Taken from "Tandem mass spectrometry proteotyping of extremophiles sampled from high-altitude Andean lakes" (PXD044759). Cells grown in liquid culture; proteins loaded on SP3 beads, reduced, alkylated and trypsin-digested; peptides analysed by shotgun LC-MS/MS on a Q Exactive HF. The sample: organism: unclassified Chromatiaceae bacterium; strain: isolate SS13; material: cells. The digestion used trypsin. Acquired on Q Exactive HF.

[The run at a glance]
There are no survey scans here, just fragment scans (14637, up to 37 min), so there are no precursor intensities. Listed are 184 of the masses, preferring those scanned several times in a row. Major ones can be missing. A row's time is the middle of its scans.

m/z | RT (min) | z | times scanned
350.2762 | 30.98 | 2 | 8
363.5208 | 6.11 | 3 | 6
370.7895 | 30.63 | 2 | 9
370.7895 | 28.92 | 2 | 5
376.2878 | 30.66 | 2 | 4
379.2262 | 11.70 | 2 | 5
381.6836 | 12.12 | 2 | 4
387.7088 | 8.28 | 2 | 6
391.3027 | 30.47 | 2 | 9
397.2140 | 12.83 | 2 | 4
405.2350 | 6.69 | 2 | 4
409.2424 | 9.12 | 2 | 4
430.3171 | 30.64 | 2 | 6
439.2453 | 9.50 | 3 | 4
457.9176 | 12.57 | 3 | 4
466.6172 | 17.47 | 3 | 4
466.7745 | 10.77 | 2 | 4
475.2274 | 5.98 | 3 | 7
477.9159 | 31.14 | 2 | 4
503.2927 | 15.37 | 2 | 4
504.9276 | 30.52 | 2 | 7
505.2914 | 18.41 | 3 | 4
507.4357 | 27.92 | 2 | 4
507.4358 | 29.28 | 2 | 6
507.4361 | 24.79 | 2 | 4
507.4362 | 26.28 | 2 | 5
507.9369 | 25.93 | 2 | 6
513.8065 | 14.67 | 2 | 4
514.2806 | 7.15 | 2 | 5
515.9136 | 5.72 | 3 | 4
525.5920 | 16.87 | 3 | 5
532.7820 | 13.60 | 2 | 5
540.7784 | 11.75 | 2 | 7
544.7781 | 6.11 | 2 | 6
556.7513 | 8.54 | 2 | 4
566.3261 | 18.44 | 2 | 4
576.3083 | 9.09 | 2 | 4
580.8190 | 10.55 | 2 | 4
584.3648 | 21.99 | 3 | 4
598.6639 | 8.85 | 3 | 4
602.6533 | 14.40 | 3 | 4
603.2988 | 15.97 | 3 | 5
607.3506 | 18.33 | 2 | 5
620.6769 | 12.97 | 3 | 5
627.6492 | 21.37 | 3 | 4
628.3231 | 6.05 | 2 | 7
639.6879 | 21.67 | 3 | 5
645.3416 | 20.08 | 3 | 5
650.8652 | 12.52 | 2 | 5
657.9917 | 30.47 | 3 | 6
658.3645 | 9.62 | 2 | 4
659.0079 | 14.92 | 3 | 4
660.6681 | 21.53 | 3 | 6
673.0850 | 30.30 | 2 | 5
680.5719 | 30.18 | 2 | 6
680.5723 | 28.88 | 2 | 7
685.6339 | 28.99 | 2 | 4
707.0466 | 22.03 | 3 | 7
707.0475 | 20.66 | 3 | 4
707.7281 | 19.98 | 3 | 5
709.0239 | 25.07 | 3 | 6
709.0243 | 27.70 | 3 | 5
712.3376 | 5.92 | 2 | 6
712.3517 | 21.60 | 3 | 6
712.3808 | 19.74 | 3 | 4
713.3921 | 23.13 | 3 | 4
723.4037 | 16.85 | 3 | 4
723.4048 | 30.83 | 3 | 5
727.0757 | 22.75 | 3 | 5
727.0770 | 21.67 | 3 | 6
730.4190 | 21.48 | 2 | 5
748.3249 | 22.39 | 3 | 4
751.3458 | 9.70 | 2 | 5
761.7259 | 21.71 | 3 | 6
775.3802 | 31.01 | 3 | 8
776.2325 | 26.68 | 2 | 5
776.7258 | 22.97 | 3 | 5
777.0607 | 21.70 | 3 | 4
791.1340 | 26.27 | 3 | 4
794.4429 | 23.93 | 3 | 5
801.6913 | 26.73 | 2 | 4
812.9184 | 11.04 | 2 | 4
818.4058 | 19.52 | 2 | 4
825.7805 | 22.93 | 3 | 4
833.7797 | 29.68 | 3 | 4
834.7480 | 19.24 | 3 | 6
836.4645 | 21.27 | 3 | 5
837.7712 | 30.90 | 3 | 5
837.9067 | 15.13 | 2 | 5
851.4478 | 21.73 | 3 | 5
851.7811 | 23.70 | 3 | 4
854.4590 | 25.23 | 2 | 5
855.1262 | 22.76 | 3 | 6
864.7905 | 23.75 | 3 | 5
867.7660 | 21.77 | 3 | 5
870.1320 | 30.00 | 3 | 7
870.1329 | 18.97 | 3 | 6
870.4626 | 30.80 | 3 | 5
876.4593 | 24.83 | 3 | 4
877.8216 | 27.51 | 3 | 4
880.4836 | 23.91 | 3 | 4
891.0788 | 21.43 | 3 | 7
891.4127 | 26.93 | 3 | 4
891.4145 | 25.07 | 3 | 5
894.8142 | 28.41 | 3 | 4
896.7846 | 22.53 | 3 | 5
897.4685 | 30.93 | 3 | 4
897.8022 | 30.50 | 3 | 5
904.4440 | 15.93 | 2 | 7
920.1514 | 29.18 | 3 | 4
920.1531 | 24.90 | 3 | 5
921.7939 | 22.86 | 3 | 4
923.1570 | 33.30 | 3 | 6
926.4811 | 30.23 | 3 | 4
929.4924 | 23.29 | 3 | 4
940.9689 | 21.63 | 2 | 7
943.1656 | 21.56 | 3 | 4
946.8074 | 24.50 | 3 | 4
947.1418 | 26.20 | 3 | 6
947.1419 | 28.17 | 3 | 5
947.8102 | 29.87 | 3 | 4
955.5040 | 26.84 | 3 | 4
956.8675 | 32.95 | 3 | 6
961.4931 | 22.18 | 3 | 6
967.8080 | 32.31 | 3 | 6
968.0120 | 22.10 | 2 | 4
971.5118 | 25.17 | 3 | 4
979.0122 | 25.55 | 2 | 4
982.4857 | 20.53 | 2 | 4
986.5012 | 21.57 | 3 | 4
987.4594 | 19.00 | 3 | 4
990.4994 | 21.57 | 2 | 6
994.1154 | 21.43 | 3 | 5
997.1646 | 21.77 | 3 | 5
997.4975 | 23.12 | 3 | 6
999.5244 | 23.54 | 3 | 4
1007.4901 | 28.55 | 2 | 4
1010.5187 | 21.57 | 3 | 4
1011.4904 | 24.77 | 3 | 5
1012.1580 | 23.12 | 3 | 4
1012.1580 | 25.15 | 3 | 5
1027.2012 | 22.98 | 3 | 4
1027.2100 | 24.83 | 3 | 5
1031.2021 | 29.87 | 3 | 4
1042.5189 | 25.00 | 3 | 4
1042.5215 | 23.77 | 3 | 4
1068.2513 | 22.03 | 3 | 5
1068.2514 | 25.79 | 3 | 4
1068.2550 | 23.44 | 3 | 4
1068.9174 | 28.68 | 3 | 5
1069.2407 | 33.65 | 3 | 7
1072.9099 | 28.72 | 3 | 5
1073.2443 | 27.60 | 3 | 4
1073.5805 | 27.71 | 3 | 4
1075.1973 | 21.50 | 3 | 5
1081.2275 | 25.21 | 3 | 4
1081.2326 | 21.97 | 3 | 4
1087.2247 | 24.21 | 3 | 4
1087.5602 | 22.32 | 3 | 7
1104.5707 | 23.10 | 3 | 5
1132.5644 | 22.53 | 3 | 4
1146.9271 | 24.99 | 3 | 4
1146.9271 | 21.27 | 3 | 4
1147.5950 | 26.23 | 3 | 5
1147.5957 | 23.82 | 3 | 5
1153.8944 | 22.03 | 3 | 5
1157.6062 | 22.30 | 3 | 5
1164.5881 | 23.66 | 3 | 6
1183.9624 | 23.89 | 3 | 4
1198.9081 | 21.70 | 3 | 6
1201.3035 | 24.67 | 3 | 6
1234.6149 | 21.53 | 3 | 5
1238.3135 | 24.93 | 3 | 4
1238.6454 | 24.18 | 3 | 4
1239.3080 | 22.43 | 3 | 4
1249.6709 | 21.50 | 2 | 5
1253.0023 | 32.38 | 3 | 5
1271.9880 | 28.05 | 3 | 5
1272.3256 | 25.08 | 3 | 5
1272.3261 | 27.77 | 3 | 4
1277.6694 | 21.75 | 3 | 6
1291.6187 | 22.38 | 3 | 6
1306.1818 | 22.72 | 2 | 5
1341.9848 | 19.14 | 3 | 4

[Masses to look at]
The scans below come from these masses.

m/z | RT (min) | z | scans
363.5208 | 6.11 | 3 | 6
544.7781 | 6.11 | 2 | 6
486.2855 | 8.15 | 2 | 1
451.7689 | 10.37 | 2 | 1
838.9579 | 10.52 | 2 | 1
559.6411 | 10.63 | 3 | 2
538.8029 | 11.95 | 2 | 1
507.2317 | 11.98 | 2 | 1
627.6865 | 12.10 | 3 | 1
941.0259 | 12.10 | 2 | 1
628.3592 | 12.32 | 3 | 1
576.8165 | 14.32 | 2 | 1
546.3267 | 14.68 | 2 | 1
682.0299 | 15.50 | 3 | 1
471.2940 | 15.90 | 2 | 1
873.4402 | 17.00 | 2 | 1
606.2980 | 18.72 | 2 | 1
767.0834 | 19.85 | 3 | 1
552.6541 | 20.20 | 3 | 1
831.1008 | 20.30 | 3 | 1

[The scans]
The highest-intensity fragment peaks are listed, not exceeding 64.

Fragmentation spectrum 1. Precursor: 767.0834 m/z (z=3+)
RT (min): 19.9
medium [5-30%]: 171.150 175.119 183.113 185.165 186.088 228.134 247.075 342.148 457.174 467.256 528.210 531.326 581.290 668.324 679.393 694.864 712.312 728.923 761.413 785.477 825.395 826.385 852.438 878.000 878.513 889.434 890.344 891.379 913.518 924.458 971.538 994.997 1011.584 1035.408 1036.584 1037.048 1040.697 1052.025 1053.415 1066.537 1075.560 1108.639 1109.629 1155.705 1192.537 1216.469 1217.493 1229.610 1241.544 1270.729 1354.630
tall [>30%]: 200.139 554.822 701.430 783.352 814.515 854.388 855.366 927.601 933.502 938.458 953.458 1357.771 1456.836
Assignments:
mz,ion
175.12,y1 +R
531.33,y4 +VKE
701.43,y6 +GL
814.52,y7 +I
927.60,y8 +I
1040.70,y9 +I
1155.71,y10 +D
1270.73,y11 +D
1357.77,y12 +S
679.39,y12^2+
1456.84,y13 +V
728.92,y13^2+
878.00,y16^2+ +GQL
913.52,y17^2+ +A
228.13,b2 +QV
342.15,b3-NH3
457.17,b4-NH3
528.21,b5-NH3
712.31,b7-H2O
825.40,b8-H2O
826.39,b8-NH3
924.46,b9-H2O
1241.54,b12-H2O
1354.63,b13-H2O
200.14,a2
761.41,parent-NH3^3+
186.09,internal GQ
247.08,internal MD
Best hit: QVMDAGQLVSDDIIIGLVKER
Confidence: 0.50
Also possible: QVMDAGQLVSDDLIIGLVKER (0.50)
I/L variants: identical fragment masses.

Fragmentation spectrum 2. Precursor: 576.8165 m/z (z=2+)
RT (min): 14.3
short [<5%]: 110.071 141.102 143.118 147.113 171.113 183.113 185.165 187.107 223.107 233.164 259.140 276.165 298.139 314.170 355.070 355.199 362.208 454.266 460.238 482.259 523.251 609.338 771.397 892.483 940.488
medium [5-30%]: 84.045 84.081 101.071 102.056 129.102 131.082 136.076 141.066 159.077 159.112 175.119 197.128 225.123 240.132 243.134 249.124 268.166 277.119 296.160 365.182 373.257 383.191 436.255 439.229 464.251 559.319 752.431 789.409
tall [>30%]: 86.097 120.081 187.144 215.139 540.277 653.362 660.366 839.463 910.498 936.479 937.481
Assignments:
mz,ion
175.12,y1 +R
276.17,y2 +T
439.23,y3 +Y
540.28,y4 +T
653.36,y5 +L
752.43,y6 +V
839.46,y7 +S
910.50,y8 +A
243.13,b2 +EL
314.17,b3 +A
259.14,y2-NH3
523.25,y4-NH3
892.48,y8-H2O
225.12,b2-H2O
296.16,b3-H2O
383.19,b4-H2O
482.26,b5-H2O
102.06,a1
215.14,a2
131.08,internal AS-CO
141.07,internal AS-H2O
159.08,internal AS
159.11,internal SV-CO
187.11,internal SV
84.05,Imm-E-H2O
86.10,Imm-L/I
136.08,Imm-Y
Best hit: ELASVLTYTR
Confidence: 0.99

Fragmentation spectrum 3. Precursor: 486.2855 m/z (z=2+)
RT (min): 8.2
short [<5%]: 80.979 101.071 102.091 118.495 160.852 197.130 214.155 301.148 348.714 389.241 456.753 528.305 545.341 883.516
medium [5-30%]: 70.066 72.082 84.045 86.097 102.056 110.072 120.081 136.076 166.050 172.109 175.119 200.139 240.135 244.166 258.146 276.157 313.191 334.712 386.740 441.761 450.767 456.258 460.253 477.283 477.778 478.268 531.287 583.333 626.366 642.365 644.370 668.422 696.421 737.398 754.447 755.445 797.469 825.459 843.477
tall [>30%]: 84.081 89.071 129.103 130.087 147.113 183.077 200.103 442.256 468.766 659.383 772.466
Assignments:
mz,ion
147.11,y1 +K
276.16,y2 +E
389.24,y3 +L
545.34,y4 +R
659.38,y5 +N
772.47,y6 +L
386.74,y6^2+
450.77,y7^2+ +Q
200.10,b2 +AQ
313.19,b3 +L
583.33,b5 +NR
696.42,b6 +L
348.71,b6^2+
825.46,b7 +E
129.10,y1-H2O
130.09,y1-NH3
258.15,y2-H2O
528.31,y4-NH3
642.37,y5-NH3
754.45,y6-H2O
755.45,y6-NH3
883.52,y7-NH3
441.76,y7-H2O^2+
442.26,y7-NH3^2+
183.08,b2-NH3
172.11,a2
668.42,a6
797.47,a7
477.28,parent-H2O^2+
477.78,parent-NH3^2+
84.05,Imm-E-H2O
84.08,Imm-K-NH3
86.10,Imm-L/I
101.07,Imm-Q
102.06,Imm-E
Best hit: AQLNRLEK
Confidence: 0.99

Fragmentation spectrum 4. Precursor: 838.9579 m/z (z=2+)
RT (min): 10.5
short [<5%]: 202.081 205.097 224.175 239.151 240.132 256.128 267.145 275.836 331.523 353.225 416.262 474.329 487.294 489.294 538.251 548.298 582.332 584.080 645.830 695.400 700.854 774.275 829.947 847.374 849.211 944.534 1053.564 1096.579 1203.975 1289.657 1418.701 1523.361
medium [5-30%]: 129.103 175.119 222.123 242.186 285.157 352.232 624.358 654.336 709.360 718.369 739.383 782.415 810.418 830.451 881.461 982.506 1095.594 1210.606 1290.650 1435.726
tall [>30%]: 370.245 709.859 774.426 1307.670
Assignments:
mz,ion
175.12,y1 +R
416.26,y4 +AAV
487.29,y5 +A
624.36,y6 +H
739.38,y7 +D
810.42,y8 +A
881.46,y9 +A
982.51,y10 +T
1095.59,y11 +L
548.30,y11^2+
1210.61,y12 +D
1307.67,y13 +P
654.34,y13^2+
1435.73,y14 +Q
718.37,y14^2+
782.42,y15^2+ +K
242.19,b2 +IK
370.25,b3 +Q
582.33,b5 +PD
695.40,b6 +L
1053.56,b10
1289.66,y13-H2O
1290.65,y13-NH3
645.83,y13-NH3^2+
1418.70,y14-NH3
709.36,y14-H2O^2+
709.86,y14-NH3^2+
224.18,b2-H2O
352.23,b3-H2O
829.95,parent-H2O^2+
830.45,parent-NH3^2+
Best hit: IKQPDLTAADHAAAVR
Confidence: 0.99

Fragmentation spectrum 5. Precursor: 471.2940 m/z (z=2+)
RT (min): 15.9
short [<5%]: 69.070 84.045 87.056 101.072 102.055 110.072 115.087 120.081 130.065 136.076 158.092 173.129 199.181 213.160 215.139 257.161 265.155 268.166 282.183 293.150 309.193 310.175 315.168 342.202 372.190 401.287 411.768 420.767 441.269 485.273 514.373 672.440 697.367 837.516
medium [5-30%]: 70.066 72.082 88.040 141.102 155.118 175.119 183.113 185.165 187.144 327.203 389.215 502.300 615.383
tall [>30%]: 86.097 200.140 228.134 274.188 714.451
Assignments:
mz,ion
175.12,y1 +R
274.19,y2 +V
389.22,y3 +D
502.30,y4 +L
615.38,y5 +L
714.45,y6 +V
228.13,b2 +QV
327.20,b3 +V
158.09,y1-NH3
257.16,y2-NH3
372.19,y3-NH3
485.27,y4-NH3
309.19,b3-H2O
310.18,b3-NH3
101.07,a1
200.14,a2
185.17,internal VL-CO
213.16,internal VL
342.20,internal LLD
441.27,internal VLLD
72.08,Imm-V
84.05,Imm-Q-NH3
86.10,Imm-L/I
88.04,Imm-D
Best hit: QVVLLDVR
Confidence: 0.99

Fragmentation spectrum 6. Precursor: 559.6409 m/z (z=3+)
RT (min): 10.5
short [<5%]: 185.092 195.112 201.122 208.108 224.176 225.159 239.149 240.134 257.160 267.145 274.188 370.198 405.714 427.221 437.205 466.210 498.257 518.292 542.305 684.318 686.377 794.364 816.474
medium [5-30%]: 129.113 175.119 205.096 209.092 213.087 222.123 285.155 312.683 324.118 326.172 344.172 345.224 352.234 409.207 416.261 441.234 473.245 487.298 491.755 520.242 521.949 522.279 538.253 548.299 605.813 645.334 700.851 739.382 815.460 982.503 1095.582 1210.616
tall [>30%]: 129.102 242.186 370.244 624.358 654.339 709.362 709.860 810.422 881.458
Same neutral mass as scan 4, at another charge and at about the same time. Recurring here: that scan's y7, y8, y9, y10, y11, y11^2+, y12 and y13^2+.
Assignments:
mz,ion
175.12,y1 +R
274.19,y2 +V
345.22,y3 +A
416.26,y4 +A
487.30,y5 +A
624.36,y6 +H
312.68,y6^2+
739.38,y7 +D
370.20,y7^2+
810.42,y8 +A
405.71,y8^2+
881.46,y9 +A
441.23,y9^2+
982.50,y10 +T
491.76,y10^2+
1095.58,y11 +L
548.30,y11^2+
1210.62,y12 +D
605.81,y12^2+
654.34,y13^2+ +P
521.95,y15^3+ +KQ
242.19,b2 +IK
370.24,b3 +Q
257.16,y2-NH3
645.33,y13-H2O^2+
709.36,y14-H2O^2+
709.86,y14-NH3^2+
224.18,b2-H2O
225.16,b2-NH3
352.23,b3-H2O
185.09,internal PD-CO
213.09,internal PD
326.17,internal PDL
427.22,internal PDLT
498.26,internal PDLTA
129.11,Imm-R
522.28,y15^3+ M+1
Best hit: IKQPDLTAADHAAAVR
Confidence: 0.99

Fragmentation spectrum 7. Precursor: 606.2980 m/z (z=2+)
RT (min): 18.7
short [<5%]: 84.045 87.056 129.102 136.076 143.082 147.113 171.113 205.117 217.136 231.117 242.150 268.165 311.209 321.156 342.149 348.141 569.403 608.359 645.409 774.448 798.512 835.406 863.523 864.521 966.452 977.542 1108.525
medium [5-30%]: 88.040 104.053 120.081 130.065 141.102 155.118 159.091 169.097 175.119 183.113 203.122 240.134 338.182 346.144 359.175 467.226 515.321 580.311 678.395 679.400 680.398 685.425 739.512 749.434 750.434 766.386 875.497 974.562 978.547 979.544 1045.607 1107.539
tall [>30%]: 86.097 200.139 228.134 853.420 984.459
Assignments:
mz,ion
175.12,y1 +R
338.18,y2 +Y
467.23,y3 +E
580.31,y4 +I
766.39,y5 +W
853.42,y6 +S
984.46,y7 +M
228.13,b2 +NL
359.18,b3 +M
321.16,y2-NH3
835.41,y6-H2O
966.45,y7-H2O
342.15,b3-NH3
87.06,a1
200.14,a2
84.05,Imm-E-H2O
86.10,Imm-L/I
104.05,Imm-M
136.08,Imm-Y
159.09,Imm-W
Best hit: NLMSWIEYR
Confidence: 0.99

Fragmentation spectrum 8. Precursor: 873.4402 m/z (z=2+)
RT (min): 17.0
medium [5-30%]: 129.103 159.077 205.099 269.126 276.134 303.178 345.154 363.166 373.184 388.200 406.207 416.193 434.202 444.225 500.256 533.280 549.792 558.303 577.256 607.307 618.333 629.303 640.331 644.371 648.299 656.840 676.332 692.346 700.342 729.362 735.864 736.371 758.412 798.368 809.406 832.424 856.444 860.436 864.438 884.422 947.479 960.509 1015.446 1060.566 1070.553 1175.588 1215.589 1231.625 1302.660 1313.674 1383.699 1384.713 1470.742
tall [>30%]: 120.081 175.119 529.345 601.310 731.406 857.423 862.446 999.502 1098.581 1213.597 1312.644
Assignments:
mz,ion
175.12,y1 +R
303.18,y3 +AG
529.35,y5 +IL
644.37,y6 +D
731.41,y7 +S
862.45,y8 +M
999.50,y9 +H
500.26,y9^2+
1098.58,y10 +V
549.79,y10^2+
1213.60,y11 +D
607.31,y11^2+
656.84,y12^2+ +V
1383.70,y13 +A
692.35,y13^2+
1470.74,y14 +S
735.86,y14^2+
809.41,y15^2+ +F
276.13,b3 +AGF
363.17,b4 +S
434.20,b5 +A
533.28,b6 +V
648.30,b7 +D
884.42,b9 +VH
345.15,b4-H2O
416.19,b5-H2O
729.36,b8-H2O
406.21,a5
864.44,parent-H2O^2+
159.08,internal SA
205.10,internal GF
120.08,Imm-F
736.37,y14^2+ M+1
1384.71,y13 M+1
Best hit: AGFSAVDVHMSDILAGR
Confidence: 0.98

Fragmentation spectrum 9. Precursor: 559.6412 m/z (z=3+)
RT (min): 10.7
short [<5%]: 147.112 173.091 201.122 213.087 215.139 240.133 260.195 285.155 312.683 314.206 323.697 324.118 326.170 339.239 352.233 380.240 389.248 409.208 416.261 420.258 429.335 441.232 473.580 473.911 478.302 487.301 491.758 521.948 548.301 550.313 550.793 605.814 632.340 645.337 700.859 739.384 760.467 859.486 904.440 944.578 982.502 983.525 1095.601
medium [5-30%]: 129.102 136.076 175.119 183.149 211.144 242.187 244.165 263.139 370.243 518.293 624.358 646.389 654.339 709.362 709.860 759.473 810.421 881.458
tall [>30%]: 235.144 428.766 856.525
The same neutral mass as scan 4, at another charge and at about the same time. Recurring here: that scan's y6, y7, y8, y9, y10, y11, y11^2+ and y13^2+.
Assignments:
mz,ion
175.12,y1 +R
416.26,y4 +AAV
487.30,y5 +A
624.36,y6 +H
312.68,y6^2+
739.38,y7 +D
810.42,y8 +A
881.46,y9 +A
441.23,y9^2+
982.50,y10 +T
491.76,y10^2+
1095.60,y11 +L
548.30,y11^2+
605.81,y12^2+ +D
654.34,y13^2+ +P
521.95,y15^3+ +KQ
242.19,b2 +IK
370.24,b3 +Q
645.34,y13-H2O^2+
709.36,y14-H2O^2+
709.86,y14-NH3^2+
352.23,b3-H2O
326.17,internal PDL
Best hit: IKQPDLTAADHAAAVR
Confidence: 0.99

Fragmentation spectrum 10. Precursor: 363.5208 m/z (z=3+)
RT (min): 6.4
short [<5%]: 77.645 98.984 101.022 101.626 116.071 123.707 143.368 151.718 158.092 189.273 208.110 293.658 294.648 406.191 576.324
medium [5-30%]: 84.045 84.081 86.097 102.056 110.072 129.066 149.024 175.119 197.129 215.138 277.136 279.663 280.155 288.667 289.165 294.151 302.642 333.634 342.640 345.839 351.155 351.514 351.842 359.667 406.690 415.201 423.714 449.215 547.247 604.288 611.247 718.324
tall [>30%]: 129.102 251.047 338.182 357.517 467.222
Assignments:
mz,ion
175.12,y1 +R
338.18,y2 +Y
467.22,y3 +E
604.29,y4 +H
302.64,y4^2+
718.32,y5 +N
359.67,y5^2+
423.71,y6^2+ +K
158.09,y1-NH3
449.22,y3-H2O
351.16,y5-NH3^2+
415.20,y6-NH3^2+
102.06,a1
215.14,a2
357.52,parent-H2O^3+
84.05,Imm-E-H2O
84.08,Imm-K-NH3
86.10,Imm-L/I
110.07,Imm-H
Best hit: EIKNHEYR
Confidence: 0.99

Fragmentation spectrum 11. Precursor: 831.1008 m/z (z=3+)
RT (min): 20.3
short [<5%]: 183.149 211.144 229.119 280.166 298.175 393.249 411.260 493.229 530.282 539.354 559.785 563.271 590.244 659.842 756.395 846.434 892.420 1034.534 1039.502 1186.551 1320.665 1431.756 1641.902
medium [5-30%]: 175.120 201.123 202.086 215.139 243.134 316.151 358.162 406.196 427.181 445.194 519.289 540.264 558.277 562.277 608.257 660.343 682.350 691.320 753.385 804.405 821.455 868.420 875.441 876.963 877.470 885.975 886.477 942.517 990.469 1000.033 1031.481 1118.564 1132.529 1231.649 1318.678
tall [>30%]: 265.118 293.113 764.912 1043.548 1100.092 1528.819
Assignments:
mz,ion
175.12,y1 +R
562.28,y4 +QQM
691.32,y5 +E
804.41,y6 +L
875.44,y7 +A
990.47,y8 +D
1118.56,y9 +K
559.79,y9^2+
1231.65,y10 +I
1318.68,y11 +S
659.84,y11^2+
1431.76,y12 +L
1528.82,y13 +P
764.91,y13^2+
1641.90,y14 +L
821.46,y14^2+
885.98,y15^2+ +E
942.52,y16^2+ +I
1000.03,y17^2+ +D
1043.55,y18^2+ +S
1100.09,y19^2+ +I
293.11,b2 +YE
406.20,b3 +I
493.23,b4 +S
608.26,b5 +D
756.40,y13-NH3^2+
876.96,y15-H2O^2+
877.47,y15-NH3^2+
1034.53,y18-H2O^2+
590.24,b5-H2O
265.12,a2
183.15,internal LP-CO
201.12,internal IS
211.14,internal LP
215.14,internal EI-CO
229.12,internal DI
243.13,internal EI
280.17,internal PLS-H2O
298.18,internal PLS
316.15,internal ISD
358.16,internal DIE
411.26,internal LPLS
445.19,internal EISD
539.35,internal PLSIK
660.34,y11^2+ M+1
886.48,y15^2+ M+1
Best hit: YEISDIELPLSIKDALEQQMR
Confidence: 0.99

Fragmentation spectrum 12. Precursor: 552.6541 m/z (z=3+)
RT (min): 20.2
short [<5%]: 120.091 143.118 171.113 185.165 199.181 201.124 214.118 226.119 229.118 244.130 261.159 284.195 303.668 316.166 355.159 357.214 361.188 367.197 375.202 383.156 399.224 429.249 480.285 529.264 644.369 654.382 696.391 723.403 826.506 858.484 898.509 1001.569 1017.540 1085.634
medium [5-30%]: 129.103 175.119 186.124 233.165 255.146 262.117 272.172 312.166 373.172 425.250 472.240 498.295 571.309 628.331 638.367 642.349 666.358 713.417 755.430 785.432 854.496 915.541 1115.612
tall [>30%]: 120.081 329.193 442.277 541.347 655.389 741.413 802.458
Assignments:
mz,ion
175.12,y1 +R
272.17,y2 +P
329.19,y3 +G
442.28,y4 +L
541.35,y5 +V
655.39,y6 +N
802.46,y7 +F
915.54,y8 +L
244.13,b2 +DK
373.17,b3 +E
472.24,b4 +V
571.31,b5 +V
628.33,b6 +G
741.41,b7 +L
854.50,b8 +L
1001.57,b9 +F
1115.61,b10 +N
255.15,y2-NH3
312.17,y3-NH3
425.25,y4-NH3
638.37,y6-NH3
785.43,y7-NH3
898.51,y8-NH3
226.12,b2-H2O
355.16,b3-H2O
723.40,b7-H2O
713.42,a7
826.51,a8
143.12,internal GL-CO
171.11,internal GL
186.12,internal NV-CO
201.12,internal EV-CO
214.12,internal NV
229.12,internal EV
233.17,internal LF-CO
261.16,internal LF
262.12,internal FN
284.20,internal GLL
357.21,internal KEV
361.19,internal FNV
375.20,internal LFN
120.08,Imm-F
Best hit: DKEVVGLLFNVLGPR
Confidence: 0.99

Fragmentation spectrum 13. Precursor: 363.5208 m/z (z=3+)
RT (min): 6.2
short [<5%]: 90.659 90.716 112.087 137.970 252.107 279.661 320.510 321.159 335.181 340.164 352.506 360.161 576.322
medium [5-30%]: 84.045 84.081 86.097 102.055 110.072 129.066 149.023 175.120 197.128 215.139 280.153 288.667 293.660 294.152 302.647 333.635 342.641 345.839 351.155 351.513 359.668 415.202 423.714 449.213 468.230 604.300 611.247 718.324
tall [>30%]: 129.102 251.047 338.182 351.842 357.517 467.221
The same precursor as scan 10 and at about the same time. The peaks in common include scan 10's y1, y2, y3, y4^2+, y5, y5^2+ and y6^2+.
Assignments:
mz,ion
175.12,y1 +R
338.18,y2 +Y
467.22,y3 +E
302.65,y4^2+ +H
718.32,y5 +N
359.67,y5^2+
423.71,y6^2+ +K
321.16,y2-NH3
449.21,y3-H2O
351.16,y5-NH3^2+
415.20,y6-NH3^2+
102.06,a1
215.14,a2
357.52,parent-H2O^3+
252.11,internal NH
84.05,Imm-E-H2O
84.08,Imm-K-NH3
86.10,Imm-L/I
110.07,Imm-H
112.09,Imm-R-NH3
Best hit: EIKNHEYR
Confidence: 0.99

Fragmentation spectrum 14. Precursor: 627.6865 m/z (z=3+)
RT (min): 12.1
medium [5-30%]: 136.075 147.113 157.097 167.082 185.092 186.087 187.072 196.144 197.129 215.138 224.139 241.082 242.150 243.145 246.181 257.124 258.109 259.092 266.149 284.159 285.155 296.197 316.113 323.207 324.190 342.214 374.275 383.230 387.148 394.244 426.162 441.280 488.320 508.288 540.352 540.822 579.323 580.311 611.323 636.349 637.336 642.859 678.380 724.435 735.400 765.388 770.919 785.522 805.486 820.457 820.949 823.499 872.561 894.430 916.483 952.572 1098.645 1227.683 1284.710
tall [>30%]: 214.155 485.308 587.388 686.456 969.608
Assignments:
mz,ion
147.11,y1 +K
246.18,y2 +V
374.28,y3 +K
488.32,y4 +N
587.39,y5 +V
686.46,y6 +V
785.52,y7 +V
872.56,y8 +S
969.61,y9 +P
485.31,y9^2+
1098.65,y10 +E
1227.68,y11 +E
1284.71,y12 +G
642.86,y12^2+
678.38,y13^2+ +A
735.40,y14^2+ +N
770.92,y15^2+ +A
820.46,y16^2+ +V
242.15,b2 +QI
540.82,y10-H2O^2+
224.14,b2-H2O
323.21,b3-H2O
324.19,b3-NH3
394.24,b4-H2O
508.29,b5-H2O
579.32,b6-H2O
580.31,b6-NH3
636.35,b7-H2O
637.34,b7-NH3
765.39,b8-H2O
894.43,b9-H2O
214.16,a2
157.10,internal PS-CO
167.08,internal PS-H2O
185.09,internal PS
186.09,internal AN
187.07,internal GE
241.08,internal EE-H2O
243.15,internal NK
257.12,internal ANA
258.11,internal AGE
259.09,internal EE
266.15,internal PSV-H2O
284.16,internal PSV
285.16,internal VAN
316.11,internal GEE
342.21,internal VNK
383.23,internal PSVV
387.15,internal AGEE
441.28,internal VVNK
Best hit: QIVANAGEEPSVVVNKVK
Confidence: 0.99

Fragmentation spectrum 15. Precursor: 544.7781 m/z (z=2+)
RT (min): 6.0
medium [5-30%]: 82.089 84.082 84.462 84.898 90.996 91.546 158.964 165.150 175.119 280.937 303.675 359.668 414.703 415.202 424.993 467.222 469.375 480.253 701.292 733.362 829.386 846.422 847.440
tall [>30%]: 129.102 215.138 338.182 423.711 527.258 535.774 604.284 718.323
Same neutral mass as scan 10, at another charge and at about the same time. Shared peaks include scan 10's y1, y2, y3, y4, y5, y5^2+ and y6^2+.
Assignments:
mz,ion
175.12,y1 +R
338.18,y2 +Y
467.22,y3 +E
604.28,y4 +H
718.32,y5 +N
359.67,y5^2+
846.42,y6 +K
423.71,y6^2+
480.25,y7^2+ +I
701.29,y5-NH3
829.39,y6-NH3
414.70,y6-H2O^2+
415.20,y6-NH3^2+
733.36,b6-H2O
215.14,a2
535.77,parent-H2O^2+
84.08,Imm-K-NH3
Best hit: EIKNHEYR
Confidence: 0.99

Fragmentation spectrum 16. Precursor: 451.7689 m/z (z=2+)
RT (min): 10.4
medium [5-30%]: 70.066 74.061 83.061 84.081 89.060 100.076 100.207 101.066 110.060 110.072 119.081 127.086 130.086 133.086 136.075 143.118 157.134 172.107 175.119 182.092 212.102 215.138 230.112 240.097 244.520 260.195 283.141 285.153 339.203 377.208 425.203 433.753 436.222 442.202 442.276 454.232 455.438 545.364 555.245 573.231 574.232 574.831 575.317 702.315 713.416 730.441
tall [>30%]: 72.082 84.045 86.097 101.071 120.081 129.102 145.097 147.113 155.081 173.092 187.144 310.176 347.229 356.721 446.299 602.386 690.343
Assignments:
mz,ion
147.11,y1 +K
260.20,y2 +I
347.23,y3 +S
446.30,y4 +V
545.36,y5 +V
602.39,y6 +G
730.44,y7 +Q
173.09,b2 +AT
129.10,y1-H2O
130.09,y1-NH3
215.14,y4-NH3^2+
713.42,y7-NH3
356.72,y7-H2O^2+
155.08,b2-H2O
283.14,b3-H2O
145.10,a2
212.10,internal TQ-H2O
230.11,internal TQ
72.08,Imm-V
74.06,Imm-T
84.05,Imm-Q-NH3
84.08,Imm-K-NH3
86.10,Imm-L/I
101.07,Imm-Q
Best hit: ATQGVVSIK
Confidence: 0.99

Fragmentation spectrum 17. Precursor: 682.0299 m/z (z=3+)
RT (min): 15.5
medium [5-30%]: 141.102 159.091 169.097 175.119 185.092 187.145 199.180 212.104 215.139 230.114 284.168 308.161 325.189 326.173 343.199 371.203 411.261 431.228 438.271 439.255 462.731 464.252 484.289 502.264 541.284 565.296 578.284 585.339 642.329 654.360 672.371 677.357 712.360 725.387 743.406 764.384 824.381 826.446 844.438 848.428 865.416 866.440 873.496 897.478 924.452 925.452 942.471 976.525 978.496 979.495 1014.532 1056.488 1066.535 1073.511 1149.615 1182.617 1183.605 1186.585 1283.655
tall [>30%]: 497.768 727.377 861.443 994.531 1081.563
Assignments:
mz,ion
284.17,y2 +HK
371.20,y3 +S
484.29,y4 +L
727.38,y6 +NE
826.45,y7 +V
897.48,y8 +A
994.53,y9 +P
497.77,y9^2+
1081.56,y10 +S
541.28,y10^2+
1182.62,y11 +T
1283.66,y12 +T
642.33,y12^2+
230.11,b2 +QT
343.20,b3 +L
976.53,y9-H2O
712.36,y14-H2O^2+
212.10,b2-H2O
325.19,b3-H2O
326.17,b3-NH3
438.27,b4-H2O
439.26,b4-NH3
585.34,b5-H2O
672.37,b6-H2O
743.41,b7-H2O
141.10,internal PA-CO
169.10,internal PA
185.09,internal SP
187.15,internal TL-CO
215.14,internal TL
Best hit: QTLLFSATTSPAVNELSHK
Confidence: 0.99

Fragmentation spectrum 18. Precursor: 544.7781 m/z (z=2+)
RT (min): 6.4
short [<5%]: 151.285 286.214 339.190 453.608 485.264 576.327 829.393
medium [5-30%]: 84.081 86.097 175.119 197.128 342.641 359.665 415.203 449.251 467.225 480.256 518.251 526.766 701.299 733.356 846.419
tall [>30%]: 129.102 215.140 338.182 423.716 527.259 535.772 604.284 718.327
Same precursor as scan 15 and at about the same time. Shared peaks include that scan's y2, y3, y4, y5, y5^2+, y6, y6^2+ and y7^2+.
Assignments:
mz,ion
175.12,y1 +R
338.18,y2 +Y
467.23,y3 +E
604.28,y4 +H
718.33,y5 +N
359.67,y5^2+
846.42,y6 +K
423.72,y6^2+
480.26,y7^2+ +I
701.30,y5-NH3
829.39,y6-NH3
415.20,y6-NH3^2+
733.36,b6-H2O
215.14,a2
535.77,parent-H2O^2+
84.08,Imm-K-NH3
86.10,Imm-L/I
Best hit: EIKNHEYR
Confidence: 0.99

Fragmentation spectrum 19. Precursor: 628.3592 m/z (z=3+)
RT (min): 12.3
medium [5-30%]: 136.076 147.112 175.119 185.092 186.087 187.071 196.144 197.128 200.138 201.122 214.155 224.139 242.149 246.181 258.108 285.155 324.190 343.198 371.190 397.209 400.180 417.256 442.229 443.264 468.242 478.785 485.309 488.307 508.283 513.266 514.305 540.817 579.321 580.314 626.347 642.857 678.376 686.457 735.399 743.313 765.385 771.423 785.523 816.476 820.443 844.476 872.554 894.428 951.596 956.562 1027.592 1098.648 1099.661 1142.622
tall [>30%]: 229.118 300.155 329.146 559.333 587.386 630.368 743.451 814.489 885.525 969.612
Assignments:
mz,ion
147.11,y1 +K
246.18,y2 +V
587.39,y5 +VNK
686.46,y6 +V
785.52,y7 +V
872.55,y8 +S
969.61,y9 +P
485.31,y9^2+
1098.65,y10 +E
642.86,y12^2+ +GE
678.38,y13^2+ +A
735.40,y14^2+ +N
820.44,y16^2+ +VA
242.15,b2 +QI
951.60,y9-H2O
540.82,y10-H2O^2+
224.14,b2-H2O
324.19,b3-NH3
508.28,b5-H2O
579.32,b6-H2O
580.31,b6-NH3
765.39,b8-H2O
894.43,b9-H2O
214.16,a2
258.11,internal AGE
285.16,internal VAN
1099.66,y10 M+1
Best hit: QIVANAGEEPSVVVNKVK picked at isotope +2
Confidence: 0.99

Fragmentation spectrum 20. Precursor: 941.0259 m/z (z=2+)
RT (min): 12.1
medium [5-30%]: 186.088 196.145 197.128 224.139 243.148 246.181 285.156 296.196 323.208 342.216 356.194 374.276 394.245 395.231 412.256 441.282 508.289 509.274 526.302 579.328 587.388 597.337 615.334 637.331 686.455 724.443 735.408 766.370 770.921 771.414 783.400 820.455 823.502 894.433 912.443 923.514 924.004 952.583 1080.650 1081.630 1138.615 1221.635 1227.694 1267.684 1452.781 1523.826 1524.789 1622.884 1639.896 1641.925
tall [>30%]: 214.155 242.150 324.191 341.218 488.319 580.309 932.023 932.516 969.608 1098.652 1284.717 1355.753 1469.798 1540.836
Same neutral mass as scan 14, at another charge and at about the same time. Recurring here: that scan's y6, y9, y10, y11, y12, y14^2+, y15^2+ and y16^2+.
Assignments:
mz,ion
246.18,y2 +VK
374.28,y3 +K
488.32,y4 +N
587.39,y5 +V
686.46,y6 +V
969.61,y9 +PSV
1098.65,y10 +E
1227.69,y11 +E
1284.72,y12 +G
1355.75,y13 +A
1469.80,y14 +N
735.41,y14^2+
1540.84,y15 +A
770.92,y15^2+
1639.90,y16 +V
820.46,y16^2+
242.15,b2 +QI
341.22,b3 +V
412.26,b4 +A
526.30,b5 +N
597.34,b6 +A
783.40,b8 +GE
912.44,b9 +E
952.58,y9-NH3
1080.65,y10-H2O
1081.63,y10-NH3
1267.68,y12-NH3
1452.78,y14-NH3
1622.88,y16-NH3
224.14,b2-H2O
323.21,b3-H2O
324.19,b3-NH3
394.25,b4-H2O
395.23,b4-NH3
508.29,b5-H2O
509.27,b5-NH3
579.33,b6-H2O
580.31,b6-NH3
637.33,b7-NH3
766.37,b8-NH3
894.43,b9-H2O
214.16,a2
932.02,parent-H2O^2+
932.52,parent-NH3^2+
186.09,internal AN
285.16,internal VAN
342.22,internal VNK
356.19,internal VANA
441.28,internal VVNK
Best hit: QIVANAGEEPSVVVNKVK
Confidence: 0.99

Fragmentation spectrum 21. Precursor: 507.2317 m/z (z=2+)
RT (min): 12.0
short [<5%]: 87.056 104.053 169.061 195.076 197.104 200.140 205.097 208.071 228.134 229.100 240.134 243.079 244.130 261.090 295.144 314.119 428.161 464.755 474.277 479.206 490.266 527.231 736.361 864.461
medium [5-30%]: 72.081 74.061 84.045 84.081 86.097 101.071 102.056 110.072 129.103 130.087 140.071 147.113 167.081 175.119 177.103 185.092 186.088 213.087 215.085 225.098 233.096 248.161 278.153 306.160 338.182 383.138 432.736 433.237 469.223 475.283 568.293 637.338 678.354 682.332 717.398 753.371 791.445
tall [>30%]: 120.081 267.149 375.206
Assignments:
mz,ion
175.12,y1 +R
306.16,y2 +M
469.22,y3 +Y
568.29,y4 +V
682.33,y5 +N
753.37,y6 +A
261.09,b2 +EM
243.08,b2-H2O
314.12,b3-H2O
428.16,b4-H2O
527.23,b5-H2O
102.06,a1
233.10,a2
72.08,Imm-V
84.05,Imm-E-H2O
87.06,Imm-N
104.05,Imm-M
Best hit: EMANVYMR
Confidence: 0.98
Probable second peptide in the scan: FFDKVPMK, charge 2, m/z 506.27; its peaks: y1 147.11, y2 278.15, b2 295.14, y3 375.21, y4 474.28, b5 637.34, y6 717.40, y7 864.46

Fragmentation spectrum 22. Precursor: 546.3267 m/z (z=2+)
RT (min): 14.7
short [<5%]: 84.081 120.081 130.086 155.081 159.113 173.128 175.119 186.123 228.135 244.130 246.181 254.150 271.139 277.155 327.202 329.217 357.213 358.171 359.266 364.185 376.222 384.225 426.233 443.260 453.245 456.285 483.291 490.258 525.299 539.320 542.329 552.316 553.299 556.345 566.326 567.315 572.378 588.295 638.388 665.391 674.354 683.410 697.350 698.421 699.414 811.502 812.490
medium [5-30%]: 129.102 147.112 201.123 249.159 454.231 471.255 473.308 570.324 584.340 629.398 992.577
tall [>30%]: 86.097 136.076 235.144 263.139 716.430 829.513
Assignments:
mz,ion
147.11,y1 +K
246.18,y2 +V
359.27,y3 +L
473.31,y4 +N
572.38,y5 +V
629.40,y6 +G
716.43,y7 +S
829.51,y8 +I
992.58,y9 +Y
263.14,b2 +VY
376.22,b3 +I
129.10,y1-H2O
130.09,y1-NH3
456.29,y4-NH3
698.42,y7-H2O
811.50,y8-H2O
812.49,y8-NH3
235.14,a2
173.13,internal IS-CO
201.12,internal IS
228.14,internal NL
244.13,internal SGV
249.16,internal YI-CO
271.14,internal GVN
277.16,internal YI
327.20,internal VNL
357.21,internal ISGV
358.17,internal SGVN
364.19,internal YIS
384.23,internal GVNL
84.08,Imm-K-NH3
86.10,Imm-L/I
136.08,Imm-Y
Best hit: VYISGVNLVK
Confidence: 0.99

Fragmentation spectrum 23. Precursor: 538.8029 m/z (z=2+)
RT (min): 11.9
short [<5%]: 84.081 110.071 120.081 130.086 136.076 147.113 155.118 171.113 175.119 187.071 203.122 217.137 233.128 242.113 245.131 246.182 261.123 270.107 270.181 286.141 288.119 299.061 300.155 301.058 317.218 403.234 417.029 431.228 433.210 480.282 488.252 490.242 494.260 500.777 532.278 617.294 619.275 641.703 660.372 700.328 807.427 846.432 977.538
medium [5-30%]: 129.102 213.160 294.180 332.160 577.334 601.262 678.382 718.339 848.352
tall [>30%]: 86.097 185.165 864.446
Assignments:
mz,ion
147.11,y1 +K
246.18,y2 +V
317.22,y3 +A
480.28,y4 +Y
577.33,y5 +P
678.38,y6 +T
807.43,y7 +E
864.45,y8 +G
977.54,y9 +I
213.16,b2 +VI
270.18,b3 +G
129.10,y1-H2O
130.09,y1-NH3
660.37,y6-H2O
846.43,y8-H2O
185.17,a2
171.11,internal IG
187.07,internal GE
233.13,internal PY-CO
261.12,internal PY
270.11,internal GET-H2O
288.12,internal GET
300.16,internal IGE
332.16,internal PYA
431.23,internal PYAV
433.21,internal TPYA
84.08,Imm-K-NH3
86.10,Imm-L/I
136.08,Imm-Y
Best hit: VIGETPYAVK
Confidence: 0.99

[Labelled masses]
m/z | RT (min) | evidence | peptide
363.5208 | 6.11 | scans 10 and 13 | EIKNHEYR
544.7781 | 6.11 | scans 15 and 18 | EIKNHEYR
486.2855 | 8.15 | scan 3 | AQLNRLEK
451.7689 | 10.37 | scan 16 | ATQGVVSIK
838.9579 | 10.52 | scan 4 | IKQPDLTAADHAAAVR
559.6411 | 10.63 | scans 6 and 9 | IKQPDLTAADHAAAVR
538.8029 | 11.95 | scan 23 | VIGETPYAVK
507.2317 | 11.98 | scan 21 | EMANVYMR
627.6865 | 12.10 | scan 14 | QIVANAGEEPSVVVNKVK
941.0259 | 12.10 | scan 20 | QIVANAGEEPSVVVNKVK
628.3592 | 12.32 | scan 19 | QIVANAGEEPSVVVNKVK picked at isotope +2
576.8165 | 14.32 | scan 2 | ELASVLTYTR
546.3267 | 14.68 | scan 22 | VYISGVNLVK
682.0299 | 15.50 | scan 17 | QTLLFSATTSPAVNELSHK
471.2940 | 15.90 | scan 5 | QVVLLDVR
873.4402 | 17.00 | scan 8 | AGFSAVDVHMSDILAGR
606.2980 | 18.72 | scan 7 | NLMSWIEYR
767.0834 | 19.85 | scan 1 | QVMDAGQLVSDDIIIGLVKER (I or L uncertain)
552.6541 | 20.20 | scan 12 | DKEVVGLLFNVLGPR
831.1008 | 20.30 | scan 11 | YEISDIELPLSIKDALEQQMR